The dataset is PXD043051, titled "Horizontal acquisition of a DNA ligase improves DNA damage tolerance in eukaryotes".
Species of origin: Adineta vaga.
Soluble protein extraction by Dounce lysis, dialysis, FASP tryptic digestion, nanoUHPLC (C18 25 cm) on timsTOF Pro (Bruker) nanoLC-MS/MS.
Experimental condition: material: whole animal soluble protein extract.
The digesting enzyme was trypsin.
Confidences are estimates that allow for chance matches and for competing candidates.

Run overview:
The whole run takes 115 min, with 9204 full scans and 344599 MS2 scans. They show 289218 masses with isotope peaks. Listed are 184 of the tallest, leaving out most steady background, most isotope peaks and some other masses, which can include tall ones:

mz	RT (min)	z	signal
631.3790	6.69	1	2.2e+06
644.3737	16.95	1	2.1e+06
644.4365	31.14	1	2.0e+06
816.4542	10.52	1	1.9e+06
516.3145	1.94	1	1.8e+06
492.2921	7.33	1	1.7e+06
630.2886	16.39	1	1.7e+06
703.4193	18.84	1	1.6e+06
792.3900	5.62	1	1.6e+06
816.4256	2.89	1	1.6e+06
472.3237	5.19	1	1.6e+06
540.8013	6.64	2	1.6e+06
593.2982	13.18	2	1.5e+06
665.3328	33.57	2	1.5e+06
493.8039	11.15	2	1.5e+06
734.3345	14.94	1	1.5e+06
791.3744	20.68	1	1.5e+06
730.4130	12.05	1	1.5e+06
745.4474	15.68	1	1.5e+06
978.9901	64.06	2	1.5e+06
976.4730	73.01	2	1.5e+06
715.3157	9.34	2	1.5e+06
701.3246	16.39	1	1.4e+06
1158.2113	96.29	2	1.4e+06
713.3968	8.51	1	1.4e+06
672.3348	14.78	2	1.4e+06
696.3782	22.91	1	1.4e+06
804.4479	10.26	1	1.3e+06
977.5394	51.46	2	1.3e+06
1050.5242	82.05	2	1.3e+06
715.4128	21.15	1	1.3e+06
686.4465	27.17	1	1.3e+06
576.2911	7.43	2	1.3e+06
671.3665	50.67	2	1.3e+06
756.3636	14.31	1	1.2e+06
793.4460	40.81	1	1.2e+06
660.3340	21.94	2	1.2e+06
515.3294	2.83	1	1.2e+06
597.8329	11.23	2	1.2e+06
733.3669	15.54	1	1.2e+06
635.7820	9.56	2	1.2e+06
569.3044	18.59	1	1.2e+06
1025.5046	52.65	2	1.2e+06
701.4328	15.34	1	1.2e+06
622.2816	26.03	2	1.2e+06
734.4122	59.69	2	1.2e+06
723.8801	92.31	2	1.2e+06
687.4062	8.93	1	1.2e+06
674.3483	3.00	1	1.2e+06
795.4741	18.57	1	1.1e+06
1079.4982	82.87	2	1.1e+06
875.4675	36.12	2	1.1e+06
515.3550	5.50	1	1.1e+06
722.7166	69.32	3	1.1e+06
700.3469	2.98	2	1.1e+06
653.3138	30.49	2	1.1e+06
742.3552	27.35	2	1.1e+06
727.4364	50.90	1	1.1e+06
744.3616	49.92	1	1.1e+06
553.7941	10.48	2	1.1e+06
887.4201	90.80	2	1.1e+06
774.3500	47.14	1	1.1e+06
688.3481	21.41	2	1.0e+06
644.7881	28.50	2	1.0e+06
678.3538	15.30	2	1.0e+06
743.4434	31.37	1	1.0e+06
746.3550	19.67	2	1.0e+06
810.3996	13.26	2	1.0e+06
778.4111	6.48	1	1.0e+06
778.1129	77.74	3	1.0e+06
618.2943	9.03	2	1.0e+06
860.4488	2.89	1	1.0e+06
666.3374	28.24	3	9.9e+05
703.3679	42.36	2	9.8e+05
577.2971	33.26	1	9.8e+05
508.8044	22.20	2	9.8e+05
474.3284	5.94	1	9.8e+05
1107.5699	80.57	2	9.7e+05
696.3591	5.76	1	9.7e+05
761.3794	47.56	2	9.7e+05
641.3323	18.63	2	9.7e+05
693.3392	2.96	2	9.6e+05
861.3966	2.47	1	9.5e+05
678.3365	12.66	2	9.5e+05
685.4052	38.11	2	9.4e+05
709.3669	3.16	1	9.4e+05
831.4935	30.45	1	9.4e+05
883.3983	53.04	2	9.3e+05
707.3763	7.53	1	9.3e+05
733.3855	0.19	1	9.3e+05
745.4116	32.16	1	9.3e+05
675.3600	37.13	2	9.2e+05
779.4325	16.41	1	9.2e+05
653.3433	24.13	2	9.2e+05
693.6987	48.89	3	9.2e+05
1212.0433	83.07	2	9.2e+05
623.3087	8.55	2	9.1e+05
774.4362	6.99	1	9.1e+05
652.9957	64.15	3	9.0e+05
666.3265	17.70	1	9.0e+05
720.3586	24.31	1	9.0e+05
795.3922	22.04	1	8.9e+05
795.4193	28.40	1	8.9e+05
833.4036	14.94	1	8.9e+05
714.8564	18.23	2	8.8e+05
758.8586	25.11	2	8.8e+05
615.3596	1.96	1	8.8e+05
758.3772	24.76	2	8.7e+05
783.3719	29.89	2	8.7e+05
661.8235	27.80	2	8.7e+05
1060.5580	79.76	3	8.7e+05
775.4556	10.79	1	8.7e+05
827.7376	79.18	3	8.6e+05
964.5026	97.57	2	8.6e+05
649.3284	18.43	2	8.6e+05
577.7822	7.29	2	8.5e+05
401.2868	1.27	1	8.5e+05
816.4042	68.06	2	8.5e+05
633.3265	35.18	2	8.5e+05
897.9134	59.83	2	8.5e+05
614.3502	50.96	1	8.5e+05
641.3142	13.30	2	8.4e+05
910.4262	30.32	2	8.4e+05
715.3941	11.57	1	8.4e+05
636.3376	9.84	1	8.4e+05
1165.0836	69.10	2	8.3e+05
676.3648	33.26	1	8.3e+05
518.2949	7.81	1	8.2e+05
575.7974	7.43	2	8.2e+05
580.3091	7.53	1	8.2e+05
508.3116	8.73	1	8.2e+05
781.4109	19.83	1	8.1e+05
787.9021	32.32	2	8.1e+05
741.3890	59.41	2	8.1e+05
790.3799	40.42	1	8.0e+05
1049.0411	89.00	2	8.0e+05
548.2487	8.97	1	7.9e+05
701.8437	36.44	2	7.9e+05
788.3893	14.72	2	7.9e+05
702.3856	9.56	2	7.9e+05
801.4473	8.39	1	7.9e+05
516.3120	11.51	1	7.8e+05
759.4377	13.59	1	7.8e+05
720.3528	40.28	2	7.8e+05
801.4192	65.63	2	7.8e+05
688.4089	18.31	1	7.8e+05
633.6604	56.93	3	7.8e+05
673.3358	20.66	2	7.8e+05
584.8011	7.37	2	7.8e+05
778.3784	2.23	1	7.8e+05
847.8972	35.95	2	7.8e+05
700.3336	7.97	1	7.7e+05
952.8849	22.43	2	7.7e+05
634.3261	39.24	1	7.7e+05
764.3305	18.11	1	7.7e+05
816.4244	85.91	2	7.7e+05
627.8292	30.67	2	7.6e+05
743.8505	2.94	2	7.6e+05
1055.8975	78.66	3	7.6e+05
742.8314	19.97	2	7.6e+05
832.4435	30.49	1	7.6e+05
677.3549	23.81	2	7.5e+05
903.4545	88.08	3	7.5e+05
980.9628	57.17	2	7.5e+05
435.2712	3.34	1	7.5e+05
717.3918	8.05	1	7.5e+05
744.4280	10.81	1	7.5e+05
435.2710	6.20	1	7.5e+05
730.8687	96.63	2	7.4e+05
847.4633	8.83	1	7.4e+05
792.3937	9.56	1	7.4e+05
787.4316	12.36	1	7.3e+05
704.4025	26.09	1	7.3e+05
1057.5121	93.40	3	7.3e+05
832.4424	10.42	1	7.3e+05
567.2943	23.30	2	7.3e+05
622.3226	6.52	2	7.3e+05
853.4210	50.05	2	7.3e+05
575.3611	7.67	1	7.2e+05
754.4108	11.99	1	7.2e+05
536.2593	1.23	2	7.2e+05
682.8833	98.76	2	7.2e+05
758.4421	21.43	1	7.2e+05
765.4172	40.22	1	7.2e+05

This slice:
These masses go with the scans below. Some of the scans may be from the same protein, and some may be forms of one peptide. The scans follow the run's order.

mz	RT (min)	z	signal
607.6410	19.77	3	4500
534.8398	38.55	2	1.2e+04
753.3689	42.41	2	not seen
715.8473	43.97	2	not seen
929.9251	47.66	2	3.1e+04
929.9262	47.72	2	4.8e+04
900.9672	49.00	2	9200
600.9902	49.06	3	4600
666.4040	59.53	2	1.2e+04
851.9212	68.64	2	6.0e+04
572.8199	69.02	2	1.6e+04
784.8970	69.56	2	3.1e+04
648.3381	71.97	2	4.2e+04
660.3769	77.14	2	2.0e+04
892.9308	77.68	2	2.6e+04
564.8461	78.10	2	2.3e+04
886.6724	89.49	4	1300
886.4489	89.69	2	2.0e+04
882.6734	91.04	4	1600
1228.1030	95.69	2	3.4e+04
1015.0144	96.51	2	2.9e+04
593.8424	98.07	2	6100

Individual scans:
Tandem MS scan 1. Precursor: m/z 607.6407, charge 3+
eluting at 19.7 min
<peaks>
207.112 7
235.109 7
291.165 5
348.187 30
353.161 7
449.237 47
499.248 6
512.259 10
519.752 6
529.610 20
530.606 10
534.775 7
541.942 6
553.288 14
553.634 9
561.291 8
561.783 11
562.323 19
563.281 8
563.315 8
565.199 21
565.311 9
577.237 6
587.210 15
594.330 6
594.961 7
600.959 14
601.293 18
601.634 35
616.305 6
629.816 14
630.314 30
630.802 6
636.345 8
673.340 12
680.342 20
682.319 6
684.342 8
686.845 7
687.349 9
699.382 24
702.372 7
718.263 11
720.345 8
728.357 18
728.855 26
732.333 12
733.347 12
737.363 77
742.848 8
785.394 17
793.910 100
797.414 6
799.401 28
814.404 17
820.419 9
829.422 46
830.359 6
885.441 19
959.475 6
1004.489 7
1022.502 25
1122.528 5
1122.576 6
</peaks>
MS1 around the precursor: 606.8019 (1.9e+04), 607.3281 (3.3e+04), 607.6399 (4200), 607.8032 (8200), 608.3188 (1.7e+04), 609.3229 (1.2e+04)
Marked peaks: y15++ 793.91, b13++ 737.36, y5+ 449.24, y16++ 829.42, precursor-H2O+++ 601.63, b3+ 348.19, b7+ 799.40, b13-NH3++ 728.86, y10+ 1022.50, y7+ 699.38, y13++ 680.34, y6+ 562.32, y9+ 885.44, b13-H2O++ 728.36, y8+ 814.40, y15-NH3++ 785.39, y12++ 629.82, y16+++ 553.29, b12++ M+1 687.35, y16-H2O++ 820.42, b5+ 563.28, y11++ 561.29, b2+ 235.11, a2+ 207.11, b12++ 686.85, y10-H2O+ 1004.49, b6-H2O+ 682.32, b10+ 1122.53, y3+ 291.17
Leading candidate: YAINTHVHADHITGSGK (high, 99%)
Protein: Persulfide dioxygenase ETHE1, mitochondrial (EDS130_LOCUS13469, A0A814EWH8, Adineta ricciae)

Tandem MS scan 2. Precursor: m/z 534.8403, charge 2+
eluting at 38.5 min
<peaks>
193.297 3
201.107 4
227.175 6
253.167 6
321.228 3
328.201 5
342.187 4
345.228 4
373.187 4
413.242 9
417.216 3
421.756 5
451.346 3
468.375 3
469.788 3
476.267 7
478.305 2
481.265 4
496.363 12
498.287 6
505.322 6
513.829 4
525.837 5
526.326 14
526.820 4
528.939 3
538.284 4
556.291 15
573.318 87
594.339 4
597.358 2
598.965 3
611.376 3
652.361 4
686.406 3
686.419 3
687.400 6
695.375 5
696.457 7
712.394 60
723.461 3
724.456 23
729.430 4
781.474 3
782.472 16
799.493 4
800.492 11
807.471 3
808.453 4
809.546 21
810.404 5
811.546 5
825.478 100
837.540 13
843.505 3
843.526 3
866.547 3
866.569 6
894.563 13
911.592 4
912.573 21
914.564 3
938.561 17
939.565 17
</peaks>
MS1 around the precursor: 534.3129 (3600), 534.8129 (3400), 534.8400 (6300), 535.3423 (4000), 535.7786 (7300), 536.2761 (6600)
Marked peaks: y7-NH3+ 825.48, y5+ 573.32, y6-NH3+ 712.39, b6+ 724.46, a7+ 809.55, y8-NH3+ M+1 939.57, y8-NH3+ 938.56, y5-NH3+ 556.29, precursor-NH3++ 526.33, b7+ 837.54, b8+ 894.56, b4+ 496.36, y7-NH3++ 413.24, y4+ 476.27, a6+ 696.46, int IRPM 498.29, b2+ 227.18, a8+ 866.57, precursor-H2O++ 525.84, y3-NH3+ 328.20, y7++ 421.76, int PMI 342.19, y3+ 345.23, y6+ 729.43, y8-NH3++ 469.79, y8++ 478.31
Leading candidate: LIIRPMIGR (high, 99%)
Protein: NAD(P)-binding domain-containing protein (BJG266_LOCUS13044, A0A813WE51, Adineta steineri)

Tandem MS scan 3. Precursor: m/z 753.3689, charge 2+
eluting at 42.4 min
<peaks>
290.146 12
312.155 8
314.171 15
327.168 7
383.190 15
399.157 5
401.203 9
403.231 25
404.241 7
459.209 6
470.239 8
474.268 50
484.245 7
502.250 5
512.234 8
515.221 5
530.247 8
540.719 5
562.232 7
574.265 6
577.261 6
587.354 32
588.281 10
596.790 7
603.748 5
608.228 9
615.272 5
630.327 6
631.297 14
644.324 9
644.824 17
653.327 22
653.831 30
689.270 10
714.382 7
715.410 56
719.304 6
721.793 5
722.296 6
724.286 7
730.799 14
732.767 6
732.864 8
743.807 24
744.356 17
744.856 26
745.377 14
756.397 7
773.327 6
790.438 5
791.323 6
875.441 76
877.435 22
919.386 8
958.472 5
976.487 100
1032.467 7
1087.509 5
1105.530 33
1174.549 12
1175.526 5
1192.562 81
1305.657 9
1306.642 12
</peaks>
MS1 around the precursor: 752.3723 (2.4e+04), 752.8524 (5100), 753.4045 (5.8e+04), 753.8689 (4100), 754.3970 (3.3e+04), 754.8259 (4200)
Marked peaks: y8+ 976.49, y10+ 1192.56, y7+ 875.44, y6+ 715.41, y4+ 474.27, y9+ 1105.53, y5+ 587.35, y11++ M+1 653.83, precursor-NH3++ 744.86, y3+ 403.23, y11++ 653.33, precursor-H2O++ 744.36, b4-H2O+ 383.19, b3+ 314.17, b6+ 631.30, y2+ 290.15, y10-H2O+ 1174.55, b4+ 401.20, y11-H2O++ 644.32, y11+ 1305.66, b5+ 530.25, b5-H2O+ 512.23, b8+ 919.39, b9+ 1032.47, y10++ 596.79, int EISE 459.21, b7+ 791.32, y8-H2O+ 958.47, a5+ 502.25
Leading candidate: AEISETC(+57.02)QIALDR (high, 99%)
Protein: deoxyhypusine monooxygenase (IZO911_LOCUS43080, A0A815QJ25, Adineta steineri)

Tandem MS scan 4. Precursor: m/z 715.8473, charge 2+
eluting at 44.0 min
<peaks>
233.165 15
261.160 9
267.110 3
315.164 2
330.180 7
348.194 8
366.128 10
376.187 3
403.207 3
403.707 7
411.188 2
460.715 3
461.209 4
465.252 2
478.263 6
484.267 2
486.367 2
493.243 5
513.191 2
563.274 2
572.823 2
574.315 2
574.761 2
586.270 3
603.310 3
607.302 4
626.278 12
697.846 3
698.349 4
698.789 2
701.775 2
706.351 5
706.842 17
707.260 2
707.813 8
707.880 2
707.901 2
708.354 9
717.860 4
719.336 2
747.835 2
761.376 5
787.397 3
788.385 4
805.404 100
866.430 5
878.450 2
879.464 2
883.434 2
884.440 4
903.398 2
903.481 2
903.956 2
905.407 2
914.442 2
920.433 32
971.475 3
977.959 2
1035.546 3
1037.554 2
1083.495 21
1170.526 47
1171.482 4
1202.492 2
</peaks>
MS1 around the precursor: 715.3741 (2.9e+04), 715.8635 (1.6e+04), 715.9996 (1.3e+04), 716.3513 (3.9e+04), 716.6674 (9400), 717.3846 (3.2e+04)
Marked peaks: none made
Leading candidate: unassigned

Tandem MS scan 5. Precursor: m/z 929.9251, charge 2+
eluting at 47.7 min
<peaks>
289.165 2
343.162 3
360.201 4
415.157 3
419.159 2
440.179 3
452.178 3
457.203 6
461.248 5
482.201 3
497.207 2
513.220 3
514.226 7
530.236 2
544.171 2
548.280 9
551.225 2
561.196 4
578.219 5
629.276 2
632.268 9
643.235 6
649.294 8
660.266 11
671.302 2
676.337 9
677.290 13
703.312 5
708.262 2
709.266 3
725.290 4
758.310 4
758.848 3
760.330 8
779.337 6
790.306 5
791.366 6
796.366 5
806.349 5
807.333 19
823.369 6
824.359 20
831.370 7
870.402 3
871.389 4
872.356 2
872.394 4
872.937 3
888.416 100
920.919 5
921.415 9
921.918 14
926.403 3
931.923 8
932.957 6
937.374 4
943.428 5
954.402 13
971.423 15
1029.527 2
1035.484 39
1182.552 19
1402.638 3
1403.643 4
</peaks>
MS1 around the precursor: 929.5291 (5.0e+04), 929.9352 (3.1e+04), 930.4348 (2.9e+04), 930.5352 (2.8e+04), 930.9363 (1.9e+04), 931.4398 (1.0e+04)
Marked peaks: y8+ 888.42, y9+ 1035.48, b7+ 824.36, y10+ 1182.55, b7-NH3+ 807.33, b8+ 971.42, precursor-NH3++ M+1 921.92, b8-NH3+ 954.40, b6+ 677.29, b6-NH3+ 660.27, precursor-NH3++ 921.42, y5+ 548.28, a6+ 649.29, b5+ 514.23, b4+ 457.20, y7+ 791.37, y14++ 823.37, a7+ 796.37, b7-H2O+ 806.35, a8+ 943.43, precursor-H2O++ 920.92, y4+ 461.25, y3+ 360.20, y12+ M+1 1403.64, y8-NH3+ M+1 872.39, y8-NH3+ 871.39, int NENG 415.16, y12+ 1402.64, y8-H2O+ 870.40, int NGYF 482.20, b3+ 343.16, b4-NH3+ 440.18, y13++ 758.85, b5-NH3+ 497.21, y2+ 289.17
Leading candidate: VNENGYFFPGE(+57.02)STANR (medium, 75%)
Protein: NAD(P)-binding domain-containing protein (BJG266_LOCUS13044, A0A813WE51, Adineta steineri), if the peptide is right

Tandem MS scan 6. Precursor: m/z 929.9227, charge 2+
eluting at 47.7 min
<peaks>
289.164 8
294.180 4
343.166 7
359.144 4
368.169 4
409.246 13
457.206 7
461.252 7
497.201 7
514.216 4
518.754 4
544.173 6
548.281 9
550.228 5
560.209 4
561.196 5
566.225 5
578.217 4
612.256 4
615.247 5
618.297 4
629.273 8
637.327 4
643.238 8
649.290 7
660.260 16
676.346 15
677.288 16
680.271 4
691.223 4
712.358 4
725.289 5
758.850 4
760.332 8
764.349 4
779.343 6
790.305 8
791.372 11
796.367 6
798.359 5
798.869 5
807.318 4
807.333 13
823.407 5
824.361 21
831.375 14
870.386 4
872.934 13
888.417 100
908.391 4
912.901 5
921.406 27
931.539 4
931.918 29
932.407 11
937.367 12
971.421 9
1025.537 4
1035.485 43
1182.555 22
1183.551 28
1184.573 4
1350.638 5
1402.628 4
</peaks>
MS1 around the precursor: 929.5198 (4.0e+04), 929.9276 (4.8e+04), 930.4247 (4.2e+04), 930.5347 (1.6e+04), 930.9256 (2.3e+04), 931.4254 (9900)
Marked peaks: y8+ 888.42, y9+ 1035.49, y10+ M+1 1183.55, precursor-NH3++ 921.41, y10+ 1182.56, b7+ 824.36, b6-NH3+ 660.26, b6+ 677.29, b7-NH3+ 807.33, y7+ 791.37, b8+ 971.42, y5+ 548.28, y2+ 289.16, b5-NH3+ 497.20, b3+ 343.17, b4+ 457.21, y4+ 461.25, a7+ 796.37, b5+ 514.22, y13++ 758.85, y12+ 1402.63
Leading candidate: VNENGYFFPGE(+57.02)STANR (medium, 75%)
Protein: NAD(P)-binding domain-containing protein (BJG266_LOCUS13044, A0A813WE51, Adineta steineri), if the peptide is right

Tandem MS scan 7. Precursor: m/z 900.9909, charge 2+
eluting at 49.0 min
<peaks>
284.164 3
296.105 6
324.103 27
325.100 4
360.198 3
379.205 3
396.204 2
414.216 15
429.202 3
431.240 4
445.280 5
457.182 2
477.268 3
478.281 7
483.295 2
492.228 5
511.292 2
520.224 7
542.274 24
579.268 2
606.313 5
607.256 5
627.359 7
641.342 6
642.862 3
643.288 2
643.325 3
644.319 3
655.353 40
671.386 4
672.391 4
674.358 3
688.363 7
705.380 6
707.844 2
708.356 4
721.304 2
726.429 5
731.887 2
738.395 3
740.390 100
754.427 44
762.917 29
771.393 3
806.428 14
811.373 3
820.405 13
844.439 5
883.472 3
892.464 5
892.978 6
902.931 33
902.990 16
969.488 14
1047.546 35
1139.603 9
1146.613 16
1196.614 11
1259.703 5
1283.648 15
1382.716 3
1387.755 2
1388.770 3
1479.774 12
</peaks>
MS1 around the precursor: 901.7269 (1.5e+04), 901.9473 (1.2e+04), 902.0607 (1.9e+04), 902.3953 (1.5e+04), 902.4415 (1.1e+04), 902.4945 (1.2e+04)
Marked peaks: b6+ 754.43, b5+ 655.35, y9+ 1047.55, y13++ 762.92, b4+ 542.27, y10+ 1146.61, b3+ 414.22, int HQIV 478.28, y6+ 688.36, a5+ 627.36, y11+ 1259.70, y14++ 844.44, y4+ 445.28, precursor-NH3++ 892.46, a6+ 726.43, b13++ 771.39, y12+ M+1 1388.77, y12+ 1387.76, b3-H2O+ 396.20
Leading candidate: IYHQIVPYVNENALK (high, 99%)
Protein: long-chain-fatty-acid--CoA ligase (OKA104_LOCUS19804, A0A819D4Z0, Adineta steineri)

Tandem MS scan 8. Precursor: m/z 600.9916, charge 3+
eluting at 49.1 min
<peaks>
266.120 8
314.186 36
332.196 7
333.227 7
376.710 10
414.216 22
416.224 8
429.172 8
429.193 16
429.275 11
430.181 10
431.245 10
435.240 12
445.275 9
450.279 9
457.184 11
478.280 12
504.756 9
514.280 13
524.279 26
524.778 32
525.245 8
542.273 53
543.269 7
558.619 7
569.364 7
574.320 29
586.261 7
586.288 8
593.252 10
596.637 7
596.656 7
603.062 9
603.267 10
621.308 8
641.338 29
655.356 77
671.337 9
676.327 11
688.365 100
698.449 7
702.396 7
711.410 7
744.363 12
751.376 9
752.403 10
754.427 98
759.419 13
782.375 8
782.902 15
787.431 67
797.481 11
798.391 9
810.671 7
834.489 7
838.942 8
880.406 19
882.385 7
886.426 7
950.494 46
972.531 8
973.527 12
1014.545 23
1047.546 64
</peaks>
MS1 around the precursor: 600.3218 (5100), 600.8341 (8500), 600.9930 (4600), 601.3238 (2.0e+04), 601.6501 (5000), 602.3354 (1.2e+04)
Same neutral mass as scan 7, in a different charge state and at about the same time. The peaks in common include scan 7's b3+, b4+, b5+, b6+, y4+, y6+ and y9+.
Marked peaks: y6+ 688.37, b6+ 754.43, b5+ 655.36, y7+ 787.43, y9+ 1047.55, b4+ 542.27, y8+ 950.49, y9++ M+1 524.78, y5+ 574.32, y9++ 524.28, b8+ 1014.55, b3+ 414.22, a4+ 514.28, int HQIV 478.28, y4+ 445.28, y6-NH3+ 671.34, int NENA 429.17, b4-NH3+ 525.25
Leading candidate: IYHQIVPYVNENALK (high, 99%)
Protein: long-chain-fatty-acid--CoA ligase (OKA104_LOCUS19804, A0A819D4Z0, Adineta steineri)

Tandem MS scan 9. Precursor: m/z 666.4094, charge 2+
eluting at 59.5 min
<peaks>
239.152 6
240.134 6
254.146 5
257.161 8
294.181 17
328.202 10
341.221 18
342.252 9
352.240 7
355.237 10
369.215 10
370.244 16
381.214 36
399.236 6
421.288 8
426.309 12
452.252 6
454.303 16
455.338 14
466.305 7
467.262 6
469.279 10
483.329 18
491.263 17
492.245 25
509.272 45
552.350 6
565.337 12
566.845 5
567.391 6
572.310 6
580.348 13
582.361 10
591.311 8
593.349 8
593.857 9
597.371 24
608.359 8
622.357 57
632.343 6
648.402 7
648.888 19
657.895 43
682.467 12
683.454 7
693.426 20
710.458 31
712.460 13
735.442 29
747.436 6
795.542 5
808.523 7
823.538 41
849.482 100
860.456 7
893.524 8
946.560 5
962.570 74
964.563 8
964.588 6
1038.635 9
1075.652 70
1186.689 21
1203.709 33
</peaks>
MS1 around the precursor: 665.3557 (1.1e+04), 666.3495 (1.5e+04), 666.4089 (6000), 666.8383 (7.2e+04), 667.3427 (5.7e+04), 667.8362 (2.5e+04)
Marked peaks: y7+ 849.48, y8+ 962.57, y9+ 1075.65, y5+ 622.36, y4+ 509.27, precursor-NH3++ 657.90, b7+ 823.54, y3+ 381.21, y10+ 1203.71, b6+ 710.46, y6+ 735.44, y4-NH3+ 492.25, b5+ 597.37, y10-NH3+ 1186.69, b6-NH3+ 693.43, b4+ 483.33, int LLN 341.22, y4-H2O+ 491.26, y2+ 294.18, b3+ 370.24, int LLNL 454.30, b5-NH3+ 580.35, a6+ 682.47, int QLL 355.24, int QLLN 469.28, a3+ 342.25, b9+ 1038.64, b10++ 593.35, b2+ 257.16, b4-NH3+ 466.31, b2-H2O+ 239.15, b2-NH3+ 240.13, a7+ 795.54
Leading candidate: KQLLNLLQSFK (low, 50%); KQLLNLIQSFK (low, 50%)
Leucine and isoleucine cannot be told apart here.
Protein: long-chain-fatty-acid--CoA ligase (OKA104_LOCUS19804, A0A819D4Z0, Adineta steineri)

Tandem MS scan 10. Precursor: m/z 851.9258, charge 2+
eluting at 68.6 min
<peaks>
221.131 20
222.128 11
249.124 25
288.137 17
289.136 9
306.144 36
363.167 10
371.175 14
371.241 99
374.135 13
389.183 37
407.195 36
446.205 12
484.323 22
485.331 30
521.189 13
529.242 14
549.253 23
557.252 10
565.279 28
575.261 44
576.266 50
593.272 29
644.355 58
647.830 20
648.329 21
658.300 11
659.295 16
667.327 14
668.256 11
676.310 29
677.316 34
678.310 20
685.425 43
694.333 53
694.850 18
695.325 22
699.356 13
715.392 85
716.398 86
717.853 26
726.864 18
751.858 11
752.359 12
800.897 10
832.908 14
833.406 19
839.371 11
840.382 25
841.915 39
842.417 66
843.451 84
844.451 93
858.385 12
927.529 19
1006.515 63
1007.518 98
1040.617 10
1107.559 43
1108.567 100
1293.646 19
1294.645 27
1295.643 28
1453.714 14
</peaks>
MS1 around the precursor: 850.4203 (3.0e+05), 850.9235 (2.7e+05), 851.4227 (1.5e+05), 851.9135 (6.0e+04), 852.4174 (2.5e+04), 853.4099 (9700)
Marked peaks: none made
Leading candidate: unassigned
Seems to contain ions of: TFGTWTYQAC(+57.02)IPVR (2+), giving b2+ 249.12, b3+ 306.14, y3+ 371.24, b4+ 407.20, y4+ 484.32, b5+ 593.27, y5+ 644.36, y6+ 715.39, y7+ 843.45, y8+ 1006.52, y9+ 1107.56, y10+ 1293.65

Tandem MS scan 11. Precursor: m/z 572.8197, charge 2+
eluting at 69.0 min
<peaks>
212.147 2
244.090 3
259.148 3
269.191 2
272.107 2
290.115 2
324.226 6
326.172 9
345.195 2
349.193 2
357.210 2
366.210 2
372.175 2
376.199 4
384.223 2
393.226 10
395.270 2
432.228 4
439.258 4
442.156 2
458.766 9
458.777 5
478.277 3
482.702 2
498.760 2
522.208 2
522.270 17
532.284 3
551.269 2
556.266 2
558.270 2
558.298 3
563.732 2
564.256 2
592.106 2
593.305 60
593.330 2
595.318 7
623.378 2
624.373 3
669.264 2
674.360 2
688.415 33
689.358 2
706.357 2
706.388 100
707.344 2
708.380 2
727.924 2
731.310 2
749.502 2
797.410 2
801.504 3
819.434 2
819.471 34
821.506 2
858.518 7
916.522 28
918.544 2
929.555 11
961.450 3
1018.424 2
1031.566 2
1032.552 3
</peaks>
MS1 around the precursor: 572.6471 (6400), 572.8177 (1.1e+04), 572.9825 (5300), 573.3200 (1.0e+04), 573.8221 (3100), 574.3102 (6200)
Marked peaks: y6+ 706.39, y5+ 593.31, y7+ 819.47, y8+ 916.52, y4+ 522.27, y3+ 393.23, y8++ 458.77, b3+ 326.17, y3-NH3+ 376.20, b4+ 439.26, int PLIA 395.27, y9+ 1031.57, b6+ 623.38, y6-NH3+ 689.36
Leading candidate: LDPLIAEAFR (high, 99%)
Protein: long-chain-fatty-acid--CoA ligase (OKA104_LOCUS19804, A0A819D4Z0, Adineta steineri)

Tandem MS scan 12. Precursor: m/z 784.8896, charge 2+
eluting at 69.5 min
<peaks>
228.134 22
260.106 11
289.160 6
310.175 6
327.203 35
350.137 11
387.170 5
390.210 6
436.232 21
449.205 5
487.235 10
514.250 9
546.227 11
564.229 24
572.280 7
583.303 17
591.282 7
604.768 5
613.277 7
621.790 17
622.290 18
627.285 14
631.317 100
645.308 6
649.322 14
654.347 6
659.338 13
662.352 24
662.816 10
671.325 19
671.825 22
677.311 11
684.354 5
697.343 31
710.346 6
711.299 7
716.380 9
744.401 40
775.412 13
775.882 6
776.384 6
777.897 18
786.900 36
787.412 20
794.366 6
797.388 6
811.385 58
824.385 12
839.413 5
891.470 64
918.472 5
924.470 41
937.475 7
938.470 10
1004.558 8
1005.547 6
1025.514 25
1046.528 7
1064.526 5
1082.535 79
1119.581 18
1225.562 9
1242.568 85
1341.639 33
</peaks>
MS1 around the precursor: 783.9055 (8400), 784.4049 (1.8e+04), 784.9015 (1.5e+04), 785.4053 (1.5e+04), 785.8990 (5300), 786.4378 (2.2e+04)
Marked peaks: y10+ 1242.57, y9+ 1082.54, y6+ 811.39, y7+ 924.47, b3+ 327.20, y11+ 1341.64, y5+ 697.34, y8+ 1025.51, y11++ M+1 671.83, b2+ 228.13, y3+ 436.23, y11++ 671.33, y10++ M+1 622.29, y10++ 621.79, y4+ 583.30, b6-H2O+ 627.29, int VC(+57.02) 260.11, y11-NH3++ 662.82, b4+ 487.24, y10-NH3+ 1225.56, y10-NH3++ 613.28, b3-NH3+ 310.18, precursor-NH3++ 776.38, y2+ 289.16, b6+ 645.31, precursor-H2O++ 775.88, y6-NH3+ 794.37, y9-H2O+ 1064.53
Leading candidate: NIVC(+57.02)GTLNNFFNR (high, 99%)
Protein: a variant or close relative of long-chain-fatty-acid--CoA ligase (OKA104_LOCUS19804, A0A819D4Z0, Adineta steineri)

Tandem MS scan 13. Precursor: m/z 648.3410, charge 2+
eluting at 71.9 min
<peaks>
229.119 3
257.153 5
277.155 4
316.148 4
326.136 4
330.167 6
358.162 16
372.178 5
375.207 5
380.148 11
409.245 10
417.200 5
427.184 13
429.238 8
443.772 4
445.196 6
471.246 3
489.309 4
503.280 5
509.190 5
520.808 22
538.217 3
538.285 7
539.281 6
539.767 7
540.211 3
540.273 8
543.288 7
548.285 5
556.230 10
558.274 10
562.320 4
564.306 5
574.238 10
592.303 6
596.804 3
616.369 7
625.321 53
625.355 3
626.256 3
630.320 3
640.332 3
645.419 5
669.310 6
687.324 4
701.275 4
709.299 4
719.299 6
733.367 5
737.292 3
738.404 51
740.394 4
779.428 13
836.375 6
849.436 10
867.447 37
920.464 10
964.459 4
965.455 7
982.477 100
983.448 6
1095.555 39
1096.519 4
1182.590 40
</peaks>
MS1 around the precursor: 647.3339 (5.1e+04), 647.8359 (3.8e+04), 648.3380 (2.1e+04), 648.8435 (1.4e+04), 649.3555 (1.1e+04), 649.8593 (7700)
Marked peaks: y8+ 982.48, y5+ 625.32, y6+ 738.40, y10+ 1182.59, y7+ 867.45, int DEL 358.16, int SEY 380.15, b5+ 558.27, y7-H2O+ 849.44, y3+ 409.25, b5-H2O+ 540.27, b4+ 429.24, y4+ 538.29, y8-NH3+ 965.46, int TVDE 445.20, int ELS 330.17, int TVD 316.15, y8-H2O+ 964.46, b7-H2O+ 740.39
Leading candidate: LTVDELSEYVK (high, 99%)
Protein: long-chain-fatty-acid--CoA ligase (OKA104_LOCUS19804, A0A819D4Z0, Adineta steineri)

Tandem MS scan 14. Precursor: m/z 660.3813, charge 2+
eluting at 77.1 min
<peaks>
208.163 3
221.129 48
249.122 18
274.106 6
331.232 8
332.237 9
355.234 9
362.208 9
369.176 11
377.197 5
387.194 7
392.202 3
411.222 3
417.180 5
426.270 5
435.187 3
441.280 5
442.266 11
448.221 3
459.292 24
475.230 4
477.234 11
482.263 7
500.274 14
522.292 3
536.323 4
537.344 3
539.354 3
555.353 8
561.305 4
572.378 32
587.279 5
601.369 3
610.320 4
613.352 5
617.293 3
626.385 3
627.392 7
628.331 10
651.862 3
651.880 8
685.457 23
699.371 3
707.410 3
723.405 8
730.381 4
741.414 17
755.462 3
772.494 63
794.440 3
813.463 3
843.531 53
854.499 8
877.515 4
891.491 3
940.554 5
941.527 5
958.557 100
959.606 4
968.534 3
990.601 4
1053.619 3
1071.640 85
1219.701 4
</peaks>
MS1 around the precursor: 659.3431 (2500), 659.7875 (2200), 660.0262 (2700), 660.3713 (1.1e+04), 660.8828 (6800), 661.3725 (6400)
Marked peaks: y9+ 958.56, y10+ 1071.64, y7+ 772.49, y8+ 843.53, a2+ 221.13, y5+ 572.38, y4+ 459.29, y6+ 685.46, b2+ 249.12, b4+ 477.23, y4-NH3+ 442.27, int IIQ 355.23, b3+ 362.21, y3+ 331.23, y5-NH3+ 555.35, int IQLA 426.27, y9-H2O+ 940.55, y9-NH3+ 941.53, y4-H2O+ 441.28, b7-H2O+ 730.38, y10++ 536.32, precursor-NH3++ 651.86, y10-H2O+ 1053.62, b6-H2O+ 617.29, y7-NH3+ 755.46
Leading candidate: TFIDASIIQLAK (high, 99%)
Protein: long-chain-fatty-acid--CoA ligase (OKA104_LOCUS19804, A0A819D4Z0, Adineta steineri)

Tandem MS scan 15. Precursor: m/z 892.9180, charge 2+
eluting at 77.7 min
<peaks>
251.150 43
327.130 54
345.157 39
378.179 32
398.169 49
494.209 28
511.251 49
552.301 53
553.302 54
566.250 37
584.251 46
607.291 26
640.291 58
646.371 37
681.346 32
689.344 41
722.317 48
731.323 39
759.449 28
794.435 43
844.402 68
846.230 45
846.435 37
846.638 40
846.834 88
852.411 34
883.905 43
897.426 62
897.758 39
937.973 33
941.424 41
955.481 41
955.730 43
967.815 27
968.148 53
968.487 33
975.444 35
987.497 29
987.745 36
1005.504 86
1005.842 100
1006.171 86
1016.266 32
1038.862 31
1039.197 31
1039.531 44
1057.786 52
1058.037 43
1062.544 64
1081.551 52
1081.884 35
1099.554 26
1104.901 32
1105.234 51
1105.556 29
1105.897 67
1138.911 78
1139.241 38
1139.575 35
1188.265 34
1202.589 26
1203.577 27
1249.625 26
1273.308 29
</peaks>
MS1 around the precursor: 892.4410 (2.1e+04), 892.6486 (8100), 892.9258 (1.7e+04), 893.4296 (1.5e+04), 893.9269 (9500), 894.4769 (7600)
Marked peaks: b7+ 844.40, y4+ 552.30, b5+ 584.25, precursor-H2O++ 883.91, b2+ 251.15, y7+ 941.42, b6+ 731.32, b8+ 975.44, y5+ 681.35
Leading candidate: HLDSMFIMEEYLEK (high, 99%)
Protein: NAD(P)-binding domain-containing protein (BJG266_LOCUS13044, A0A813WE51, Adineta steineri)
Probable co-eluting peptide: FSQMLDPIYNELADK (2+), giving b4+ 494.21, b5+ 607.29, y6+ 689.34, b6+ 722.32, y7+ 852.41, y9+ 1062.54

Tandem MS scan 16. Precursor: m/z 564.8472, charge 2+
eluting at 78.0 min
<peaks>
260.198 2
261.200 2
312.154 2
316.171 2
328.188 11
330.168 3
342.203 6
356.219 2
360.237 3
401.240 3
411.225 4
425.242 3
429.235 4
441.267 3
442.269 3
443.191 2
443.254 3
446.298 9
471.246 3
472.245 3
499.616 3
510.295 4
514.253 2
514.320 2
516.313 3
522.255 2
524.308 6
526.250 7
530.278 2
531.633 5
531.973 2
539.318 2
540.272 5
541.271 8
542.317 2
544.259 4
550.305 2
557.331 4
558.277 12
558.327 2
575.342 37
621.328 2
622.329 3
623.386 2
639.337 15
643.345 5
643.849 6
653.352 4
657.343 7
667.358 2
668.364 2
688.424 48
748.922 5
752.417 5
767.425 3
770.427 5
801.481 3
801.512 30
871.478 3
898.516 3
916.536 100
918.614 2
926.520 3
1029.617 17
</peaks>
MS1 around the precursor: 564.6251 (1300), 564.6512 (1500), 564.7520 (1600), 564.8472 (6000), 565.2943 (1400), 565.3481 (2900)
Marked peaks: y8+ 916.54, y6+ 688.42, y5+ 575.34, y7+ 801.51, y9+ 1029.62, b3+ 328.19, y4+ 446.30, int LDL 342.20, b7+ 770.43, b7-H2O+ 752.42, y5-H2O+ 557.33, int IESV 429.24, int LIES 443.25, y8-H2O+ 898.52, int DLIE 471.25, int IES 330.17, b4+ 441.27, y2+ 260.20, int IES-H2O 312.15, int LIE 356.22
Leading candidate: VLDLIESVIK (high, 99%)
Protein: long-chain-fatty-acid--CoA ligase (OKA104_LOCUS19804, A0A819D4Z0, Adineta steineri)

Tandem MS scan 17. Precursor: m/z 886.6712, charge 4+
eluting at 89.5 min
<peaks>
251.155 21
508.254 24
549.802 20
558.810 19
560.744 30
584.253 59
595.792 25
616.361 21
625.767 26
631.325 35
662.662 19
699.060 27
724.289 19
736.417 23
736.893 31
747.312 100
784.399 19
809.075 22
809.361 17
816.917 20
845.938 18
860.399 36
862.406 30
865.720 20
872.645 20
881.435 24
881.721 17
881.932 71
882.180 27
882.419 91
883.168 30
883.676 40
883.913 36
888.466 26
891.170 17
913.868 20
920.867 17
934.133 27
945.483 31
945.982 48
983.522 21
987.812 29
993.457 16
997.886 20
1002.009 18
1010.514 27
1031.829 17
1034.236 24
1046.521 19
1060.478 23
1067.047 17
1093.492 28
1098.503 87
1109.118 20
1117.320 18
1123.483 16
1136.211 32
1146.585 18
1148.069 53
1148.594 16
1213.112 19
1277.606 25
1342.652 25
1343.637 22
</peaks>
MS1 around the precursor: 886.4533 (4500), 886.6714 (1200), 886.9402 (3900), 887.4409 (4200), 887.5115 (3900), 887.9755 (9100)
Marked peaks: b6+ 747.31, precursor-NH3++++ 882.42, y26+++ 1098.50, y18++ 1148.07, y15++ M+1 945.98, b7+ 860.40, y27+++ 1136.21, y12++ 736.89, y15++ 945.48, b9++ 560.74, precursor-H2O++++ 882.18, y21++ 1342.65, y14++ 881.44, b2+ 251.16, y9-H2O++ 549.80, y13++ 816.92, y9++ 558.81
Leading candidate: HLDSM(+15.99)FIMEEYLEKEC(+57.02)QDLDYTIVRPPR (fairly high, 90%)
Protein: NAD(P)-binding domain-containing protein (BJG266_LOCUS13044, A0A813WE51, Adineta steineri)

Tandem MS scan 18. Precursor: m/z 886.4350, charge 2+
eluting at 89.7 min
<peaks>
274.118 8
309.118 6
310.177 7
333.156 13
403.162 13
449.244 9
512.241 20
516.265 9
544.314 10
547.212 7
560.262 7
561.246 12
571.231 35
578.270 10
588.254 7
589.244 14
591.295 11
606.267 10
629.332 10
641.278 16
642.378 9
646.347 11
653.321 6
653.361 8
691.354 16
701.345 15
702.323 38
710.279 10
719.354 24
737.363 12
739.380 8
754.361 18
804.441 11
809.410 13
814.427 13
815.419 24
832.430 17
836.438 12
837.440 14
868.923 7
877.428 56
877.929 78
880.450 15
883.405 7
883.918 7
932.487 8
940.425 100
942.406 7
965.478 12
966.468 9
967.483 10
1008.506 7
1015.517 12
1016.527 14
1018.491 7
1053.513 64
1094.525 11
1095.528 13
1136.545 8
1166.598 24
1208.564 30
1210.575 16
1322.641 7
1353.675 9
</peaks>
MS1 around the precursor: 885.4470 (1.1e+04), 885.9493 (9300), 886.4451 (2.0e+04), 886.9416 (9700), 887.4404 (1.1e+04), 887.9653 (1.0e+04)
Marked peaks: precursor-NH3++ M+1 877.93, precursor-NH3++ 877.43, y6-H2O+ 719.35, y7+ M+1 837.44, y9+ M+1 1095.53, y8+ 965.48, y7+ 836.44, y6+ 737.36, y9+ 1094.53, b5-H2O+ 544.31, b4+ 449.24, y11+ 1322.64
Leading candidate: FSLTIDEEVMNMLTK via the M+1 peak (medium, 80%)
Protein: long-chain-fatty-acid--CoA ligase (OKA104_LOCUS19804, A0A819D4Z0, Adineta steineri), if the peptide is right

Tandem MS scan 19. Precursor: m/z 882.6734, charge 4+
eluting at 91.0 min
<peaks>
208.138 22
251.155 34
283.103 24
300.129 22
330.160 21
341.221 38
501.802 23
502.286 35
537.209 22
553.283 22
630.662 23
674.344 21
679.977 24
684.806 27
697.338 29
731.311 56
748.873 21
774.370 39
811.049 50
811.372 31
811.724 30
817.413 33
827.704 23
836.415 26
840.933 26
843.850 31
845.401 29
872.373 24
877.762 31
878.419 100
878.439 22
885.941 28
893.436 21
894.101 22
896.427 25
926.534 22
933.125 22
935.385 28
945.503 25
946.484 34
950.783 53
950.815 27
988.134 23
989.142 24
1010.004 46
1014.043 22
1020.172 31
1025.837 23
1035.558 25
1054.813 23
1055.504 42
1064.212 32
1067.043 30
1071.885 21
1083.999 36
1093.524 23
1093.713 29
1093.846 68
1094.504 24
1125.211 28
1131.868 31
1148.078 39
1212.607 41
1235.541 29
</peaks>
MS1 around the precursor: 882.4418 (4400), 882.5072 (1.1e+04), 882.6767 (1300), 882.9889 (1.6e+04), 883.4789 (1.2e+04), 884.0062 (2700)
Compared with scan 17, this peptide measures about 15.99 Da lighter. Recurring here: that scan's b2+, y15++ and y18++. Moved by the same mass: that scan's b6+ to 731.31.
Marked peaks: precursor-NH3++++ 878.42, b6+ 731.31, y16++ 1010.00, y19++ 1212.61, y18++ 1148.08, b2+ 251.16, y15++ 945.50, y15+++ 630.66, y24+++ 1025.84, y22+++ 933.13
Leading candidate: HLDSMFIMEEYLEKEC(+57.02)QDLDYTIVRPPR (fairly high, 90%)
Protein: NAD(P)-binding domain-containing protein (BJG266_LOCUS13044, A0A813WE51, Adineta steineri)

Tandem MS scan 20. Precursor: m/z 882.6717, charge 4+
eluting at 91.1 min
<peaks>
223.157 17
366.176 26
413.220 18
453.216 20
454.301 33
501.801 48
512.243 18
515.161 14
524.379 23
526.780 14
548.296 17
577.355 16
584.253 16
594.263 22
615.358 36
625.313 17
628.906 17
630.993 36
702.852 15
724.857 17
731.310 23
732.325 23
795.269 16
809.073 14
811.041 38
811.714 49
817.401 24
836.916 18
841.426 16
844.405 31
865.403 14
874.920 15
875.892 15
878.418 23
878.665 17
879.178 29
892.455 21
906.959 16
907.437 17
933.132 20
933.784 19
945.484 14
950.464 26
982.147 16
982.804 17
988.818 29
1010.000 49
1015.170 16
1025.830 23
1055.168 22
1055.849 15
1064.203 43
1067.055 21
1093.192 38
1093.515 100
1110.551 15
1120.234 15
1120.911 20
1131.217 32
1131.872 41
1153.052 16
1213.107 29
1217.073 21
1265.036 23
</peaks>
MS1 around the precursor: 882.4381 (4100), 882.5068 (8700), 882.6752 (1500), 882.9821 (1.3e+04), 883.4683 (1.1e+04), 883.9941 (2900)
The same precursor as scan 19 and at about the same time. Recurring here: that scan's b6+, y15++, y16++, y22+++ and y24+++.
Marked peaks: y16++ 1010.00, y26+++ 1093.19, y10++ 615.36, b7+ 844.41, b3+ 366.18, precursor-NH3++++ 878.42, b6+ 731.31, y24+++ 1025.83, y22+++ 933.13, b4+ 453.22, a2+ 223.16, precursor-NH3++++ M+1 878.67, y23+++ 982.15, b5+ 584.25, b14-H2O++ 874.92, y15++ 945.48
Leading candidate: HLDSMFIMEEYLEKEC(+57.02)QDLDYTIVRPPR (fairly high, 90%)
Protein: NAD(P)-binding domain-containing protein (BJG266_LOCUS13044, A0A813WE51, Adineta steineri)

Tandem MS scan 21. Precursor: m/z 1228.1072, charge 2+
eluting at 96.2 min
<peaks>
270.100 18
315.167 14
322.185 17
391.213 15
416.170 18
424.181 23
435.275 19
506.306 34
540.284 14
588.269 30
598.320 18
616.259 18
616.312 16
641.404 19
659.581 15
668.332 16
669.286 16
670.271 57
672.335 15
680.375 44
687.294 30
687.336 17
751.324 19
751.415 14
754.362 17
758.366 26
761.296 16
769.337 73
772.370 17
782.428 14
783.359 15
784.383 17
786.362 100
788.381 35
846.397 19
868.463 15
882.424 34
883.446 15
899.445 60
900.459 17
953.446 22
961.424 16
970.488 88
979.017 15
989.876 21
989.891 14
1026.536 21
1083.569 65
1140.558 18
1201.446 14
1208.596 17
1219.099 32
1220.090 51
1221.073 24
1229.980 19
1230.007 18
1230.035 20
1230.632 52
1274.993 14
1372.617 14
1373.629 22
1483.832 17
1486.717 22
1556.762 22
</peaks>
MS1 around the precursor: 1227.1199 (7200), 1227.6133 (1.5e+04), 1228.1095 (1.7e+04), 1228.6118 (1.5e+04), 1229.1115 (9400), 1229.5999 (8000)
Marked peaks: b8+ 786.36, b10+ 970.49, b8-NH3+ 769.34, b11+ 1083.57, b9+ 899.45, b7-NH3+ 670.27, y6+ 680.38, y4+ 506.31, b9-NH3+ 882.42, precursor-H2O++ 1219.10, b7+ 687.29, a8+ 758.37, b10-NH3+ 953.45, b13+ M+1 1373.63, y14+ 1556.76, y3+ 435.28, b6+ 616.26, y11-NH3++ 598.32, y2+ 322.19, b7-H2O+ 669.29, b13+ 1372.62, y7+ 751.42
Leading candidate: NIGSDEAVLAIC(+57.02)EGFKASSALFR (fairly high, 90%)
Protein: deoxyhypusine monooxygenase (IZO911_LOCUS43080, A0A815QJ25, Adineta steineri)

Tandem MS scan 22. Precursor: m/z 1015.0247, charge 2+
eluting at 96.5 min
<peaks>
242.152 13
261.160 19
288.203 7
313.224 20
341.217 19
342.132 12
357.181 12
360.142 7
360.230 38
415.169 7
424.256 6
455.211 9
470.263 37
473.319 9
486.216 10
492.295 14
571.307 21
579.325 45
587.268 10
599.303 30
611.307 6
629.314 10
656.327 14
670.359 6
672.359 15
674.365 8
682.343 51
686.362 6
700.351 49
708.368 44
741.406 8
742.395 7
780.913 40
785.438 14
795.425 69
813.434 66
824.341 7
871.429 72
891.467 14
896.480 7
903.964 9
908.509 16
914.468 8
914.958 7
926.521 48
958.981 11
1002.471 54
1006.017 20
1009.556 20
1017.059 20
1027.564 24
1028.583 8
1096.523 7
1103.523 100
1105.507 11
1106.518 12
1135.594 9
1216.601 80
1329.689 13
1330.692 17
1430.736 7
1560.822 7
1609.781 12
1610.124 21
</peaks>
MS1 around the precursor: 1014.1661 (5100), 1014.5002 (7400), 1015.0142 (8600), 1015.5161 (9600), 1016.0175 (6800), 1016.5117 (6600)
Marked peaks: y9+ 1103.52, y10+ 1216.60, b8-H2O+ 795.43, b8+ 813.43, y8+ 1002.47, b7-H2O+ 682.34, b7+ 700.35, b9+ 926.52, b5+ 470.26, b6+ 599.30, b10+ 1027.56, a6+ 571.31, precursor-H2O++ 1006.02, a4+ 313.22, b10-H2O+ 1009.56, b4+ 341.22, int FL 261.16, y11+ M+1 1330.69, b9-H2O+ 908.51, a7+ 672.36, a8+ 785.44, y4+ 492.30, b3+ 242.15, y11+ 1329.69, int EET-H2O 342.13, y6-H2O+ 674.37, int EET 360.14, y12+ 1430.74, y2+ 288.20
Leading candidate: LAGVEETILTM(+15.99)YE(+14.02)GGFLR (fairly high, 85%)
Protein: long-chain-fatty-acid--CoA ligase (OKA104_LOCUS19804, A0A819D4Z0, Adineta steineri)

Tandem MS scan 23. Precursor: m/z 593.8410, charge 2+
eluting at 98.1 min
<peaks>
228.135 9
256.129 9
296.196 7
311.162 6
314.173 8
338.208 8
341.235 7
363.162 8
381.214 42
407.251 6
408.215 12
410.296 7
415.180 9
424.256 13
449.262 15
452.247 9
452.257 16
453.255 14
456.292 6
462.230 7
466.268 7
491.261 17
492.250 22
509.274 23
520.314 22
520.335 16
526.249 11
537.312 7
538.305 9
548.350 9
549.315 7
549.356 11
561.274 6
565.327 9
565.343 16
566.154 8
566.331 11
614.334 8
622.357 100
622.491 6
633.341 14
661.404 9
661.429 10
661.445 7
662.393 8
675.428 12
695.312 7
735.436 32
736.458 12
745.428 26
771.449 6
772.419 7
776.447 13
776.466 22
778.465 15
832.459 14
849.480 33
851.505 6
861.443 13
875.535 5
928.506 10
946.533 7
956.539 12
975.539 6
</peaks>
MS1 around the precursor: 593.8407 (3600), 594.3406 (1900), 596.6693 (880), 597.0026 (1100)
Marked peaks: y5+ 622.36, y3+ 381.21, y7+ 849.48, y6+ 735.44, y4+ 509.27, y4-NH3+ 492.25, y4-H2O+ 491.26, y7-NH3+ 832.46, a4+ 424.26, b4+ 452.25, b5+ 565.33, b6-NH3+ 661.40, b3+ 338.21
Leading candidate: (-17.03)-QLLNLLQSFK (low, 45%); (-17.03)-QLLNLIQSFK (low, 45%)
Leucine and isoleucine cannot be told apart here.
Protein: long-chain-fatty-acid--CoA ligase (OKA104_LOCUS19804, A0A819D4Z0, Adineta steineri)

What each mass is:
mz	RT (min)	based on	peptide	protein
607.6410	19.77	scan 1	YAINTHVHADHITGSGK	Persulfide dioxygenase ETHE1, mitochondrial (A0A814EWH8)
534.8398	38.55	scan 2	LIIRPMIGR	NAD(P)-binding domain-containing protein (A0A813WE51)
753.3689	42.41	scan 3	AEISETC(+57.02)QIALDR	deoxyhypusine monooxygenase (A0A815QJ25)
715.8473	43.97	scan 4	unknown	-
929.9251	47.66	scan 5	VNENGYFFPGE(+57.02)STANR (uncertain)	NAD(P)-binding domain-containing protein (A0A813WE51), if the peptide is right
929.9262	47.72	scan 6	VNENGYFFPGE(+57.02)STANR (uncertain)	NAD(P)-binding domain-containing protein (A0A813WE51), if the peptide is right
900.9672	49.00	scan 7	IYHQIVPYVNENALK	long-chain-fatty-acid--CoA ligase (A0A819D4Z0)
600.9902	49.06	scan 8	IYHQIVPYVNENALK	long-chain-fatty-acid--CoA ligase (A0A819D4Z0)
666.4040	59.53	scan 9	KQLLNLLQSFK (I or L uncertain)	long-chain-fatty-acid--CoA ligase (A0A819D4Z0)
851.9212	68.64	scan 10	unknown	-
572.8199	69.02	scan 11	LDPLIAEAFR	long-chain-fatty-acid--CoA ligase (A0A819D4Z0)
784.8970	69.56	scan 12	NIVC(+57.02)GTLNNFFNR	a variant or close relative of long-chain-fatty-acid--CoA ligase (A0A819D4Z0)
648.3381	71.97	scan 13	LTVDELSEYVK	long-chain-fatty-acid--CoA ligase (A0A819D4Z0)
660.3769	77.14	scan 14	TFIDASIIQLAK	long-chain-fatty-acid--CoA ligase (A0A819D4Z0)
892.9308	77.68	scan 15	HLDSMFIMEEYLEK	NAD(P)-binding domain-containing protein (A0A813WE51)
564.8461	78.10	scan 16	VLDLIESVIK	long-chain-fatty-acid--CoA ligase (A0A819D4Z0)
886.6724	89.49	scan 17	HLDSM(+15.99)FIMEEYLEKEC(+57.02)QDLDYTIVRPPR	NAD(P)-binding domain-containing protein (A0A813WE51)
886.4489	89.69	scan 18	FSLTIDEEVMNMLTK via the M+1 peak (uncertain)	long-chain-fatty-acid--CoA ligase (A0A819D4Z0), if the peptide is right
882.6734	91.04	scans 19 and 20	HLDSMFIMEEYLEKEC(+57.02)QDLDYTIVRPPR	NAD(P)-binding domain-containing protein (A0A813WE51)
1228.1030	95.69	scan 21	NIGSDEAVLAIC(+57.02)EGFKASSALFR	deoxyhypusine monooxygenase (A0A815QJ25)
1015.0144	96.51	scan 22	LAGVEETILTM(+15.99)YE(+14.02)GGFLR	long-chain-fatty-acid--CoA ligase (A0A819D4Z0)
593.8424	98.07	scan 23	(-17.03)-QLLNLLQSFK (I or L uncertain)	long-chain-fatty-acid--CoA ligase (A0A819D4Z0)

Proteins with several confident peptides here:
- Scans 2, 15, 17, 19 and 20: 3 peptides of NAD(P)-binding domain-containing protein (BJG266_LOCUS13044, A0A813WE51, Adineta steineri). These scans cover residues 134-170 of its 229 residues. Scans 5 and 6 may belong here too.
- Scans 3 and 21: 2 peptides of deoxyhypusine monooxygenase (IZO911_LOCUS43080, A0A815QJ25, Adineta steineri). These scans cover residues 363-375 and 437-459 of its 555 residues.
- Scans 7, 8, 9, 11, 12, 13, 14, 16, 22 and 23: 9 peptides of long-chain-fatty-acid--CoA ligase (OKA104_LOCUS19804, A0A819D4Z0, Adineta steineri) or of its close relatives. Scan 18 may belong here too.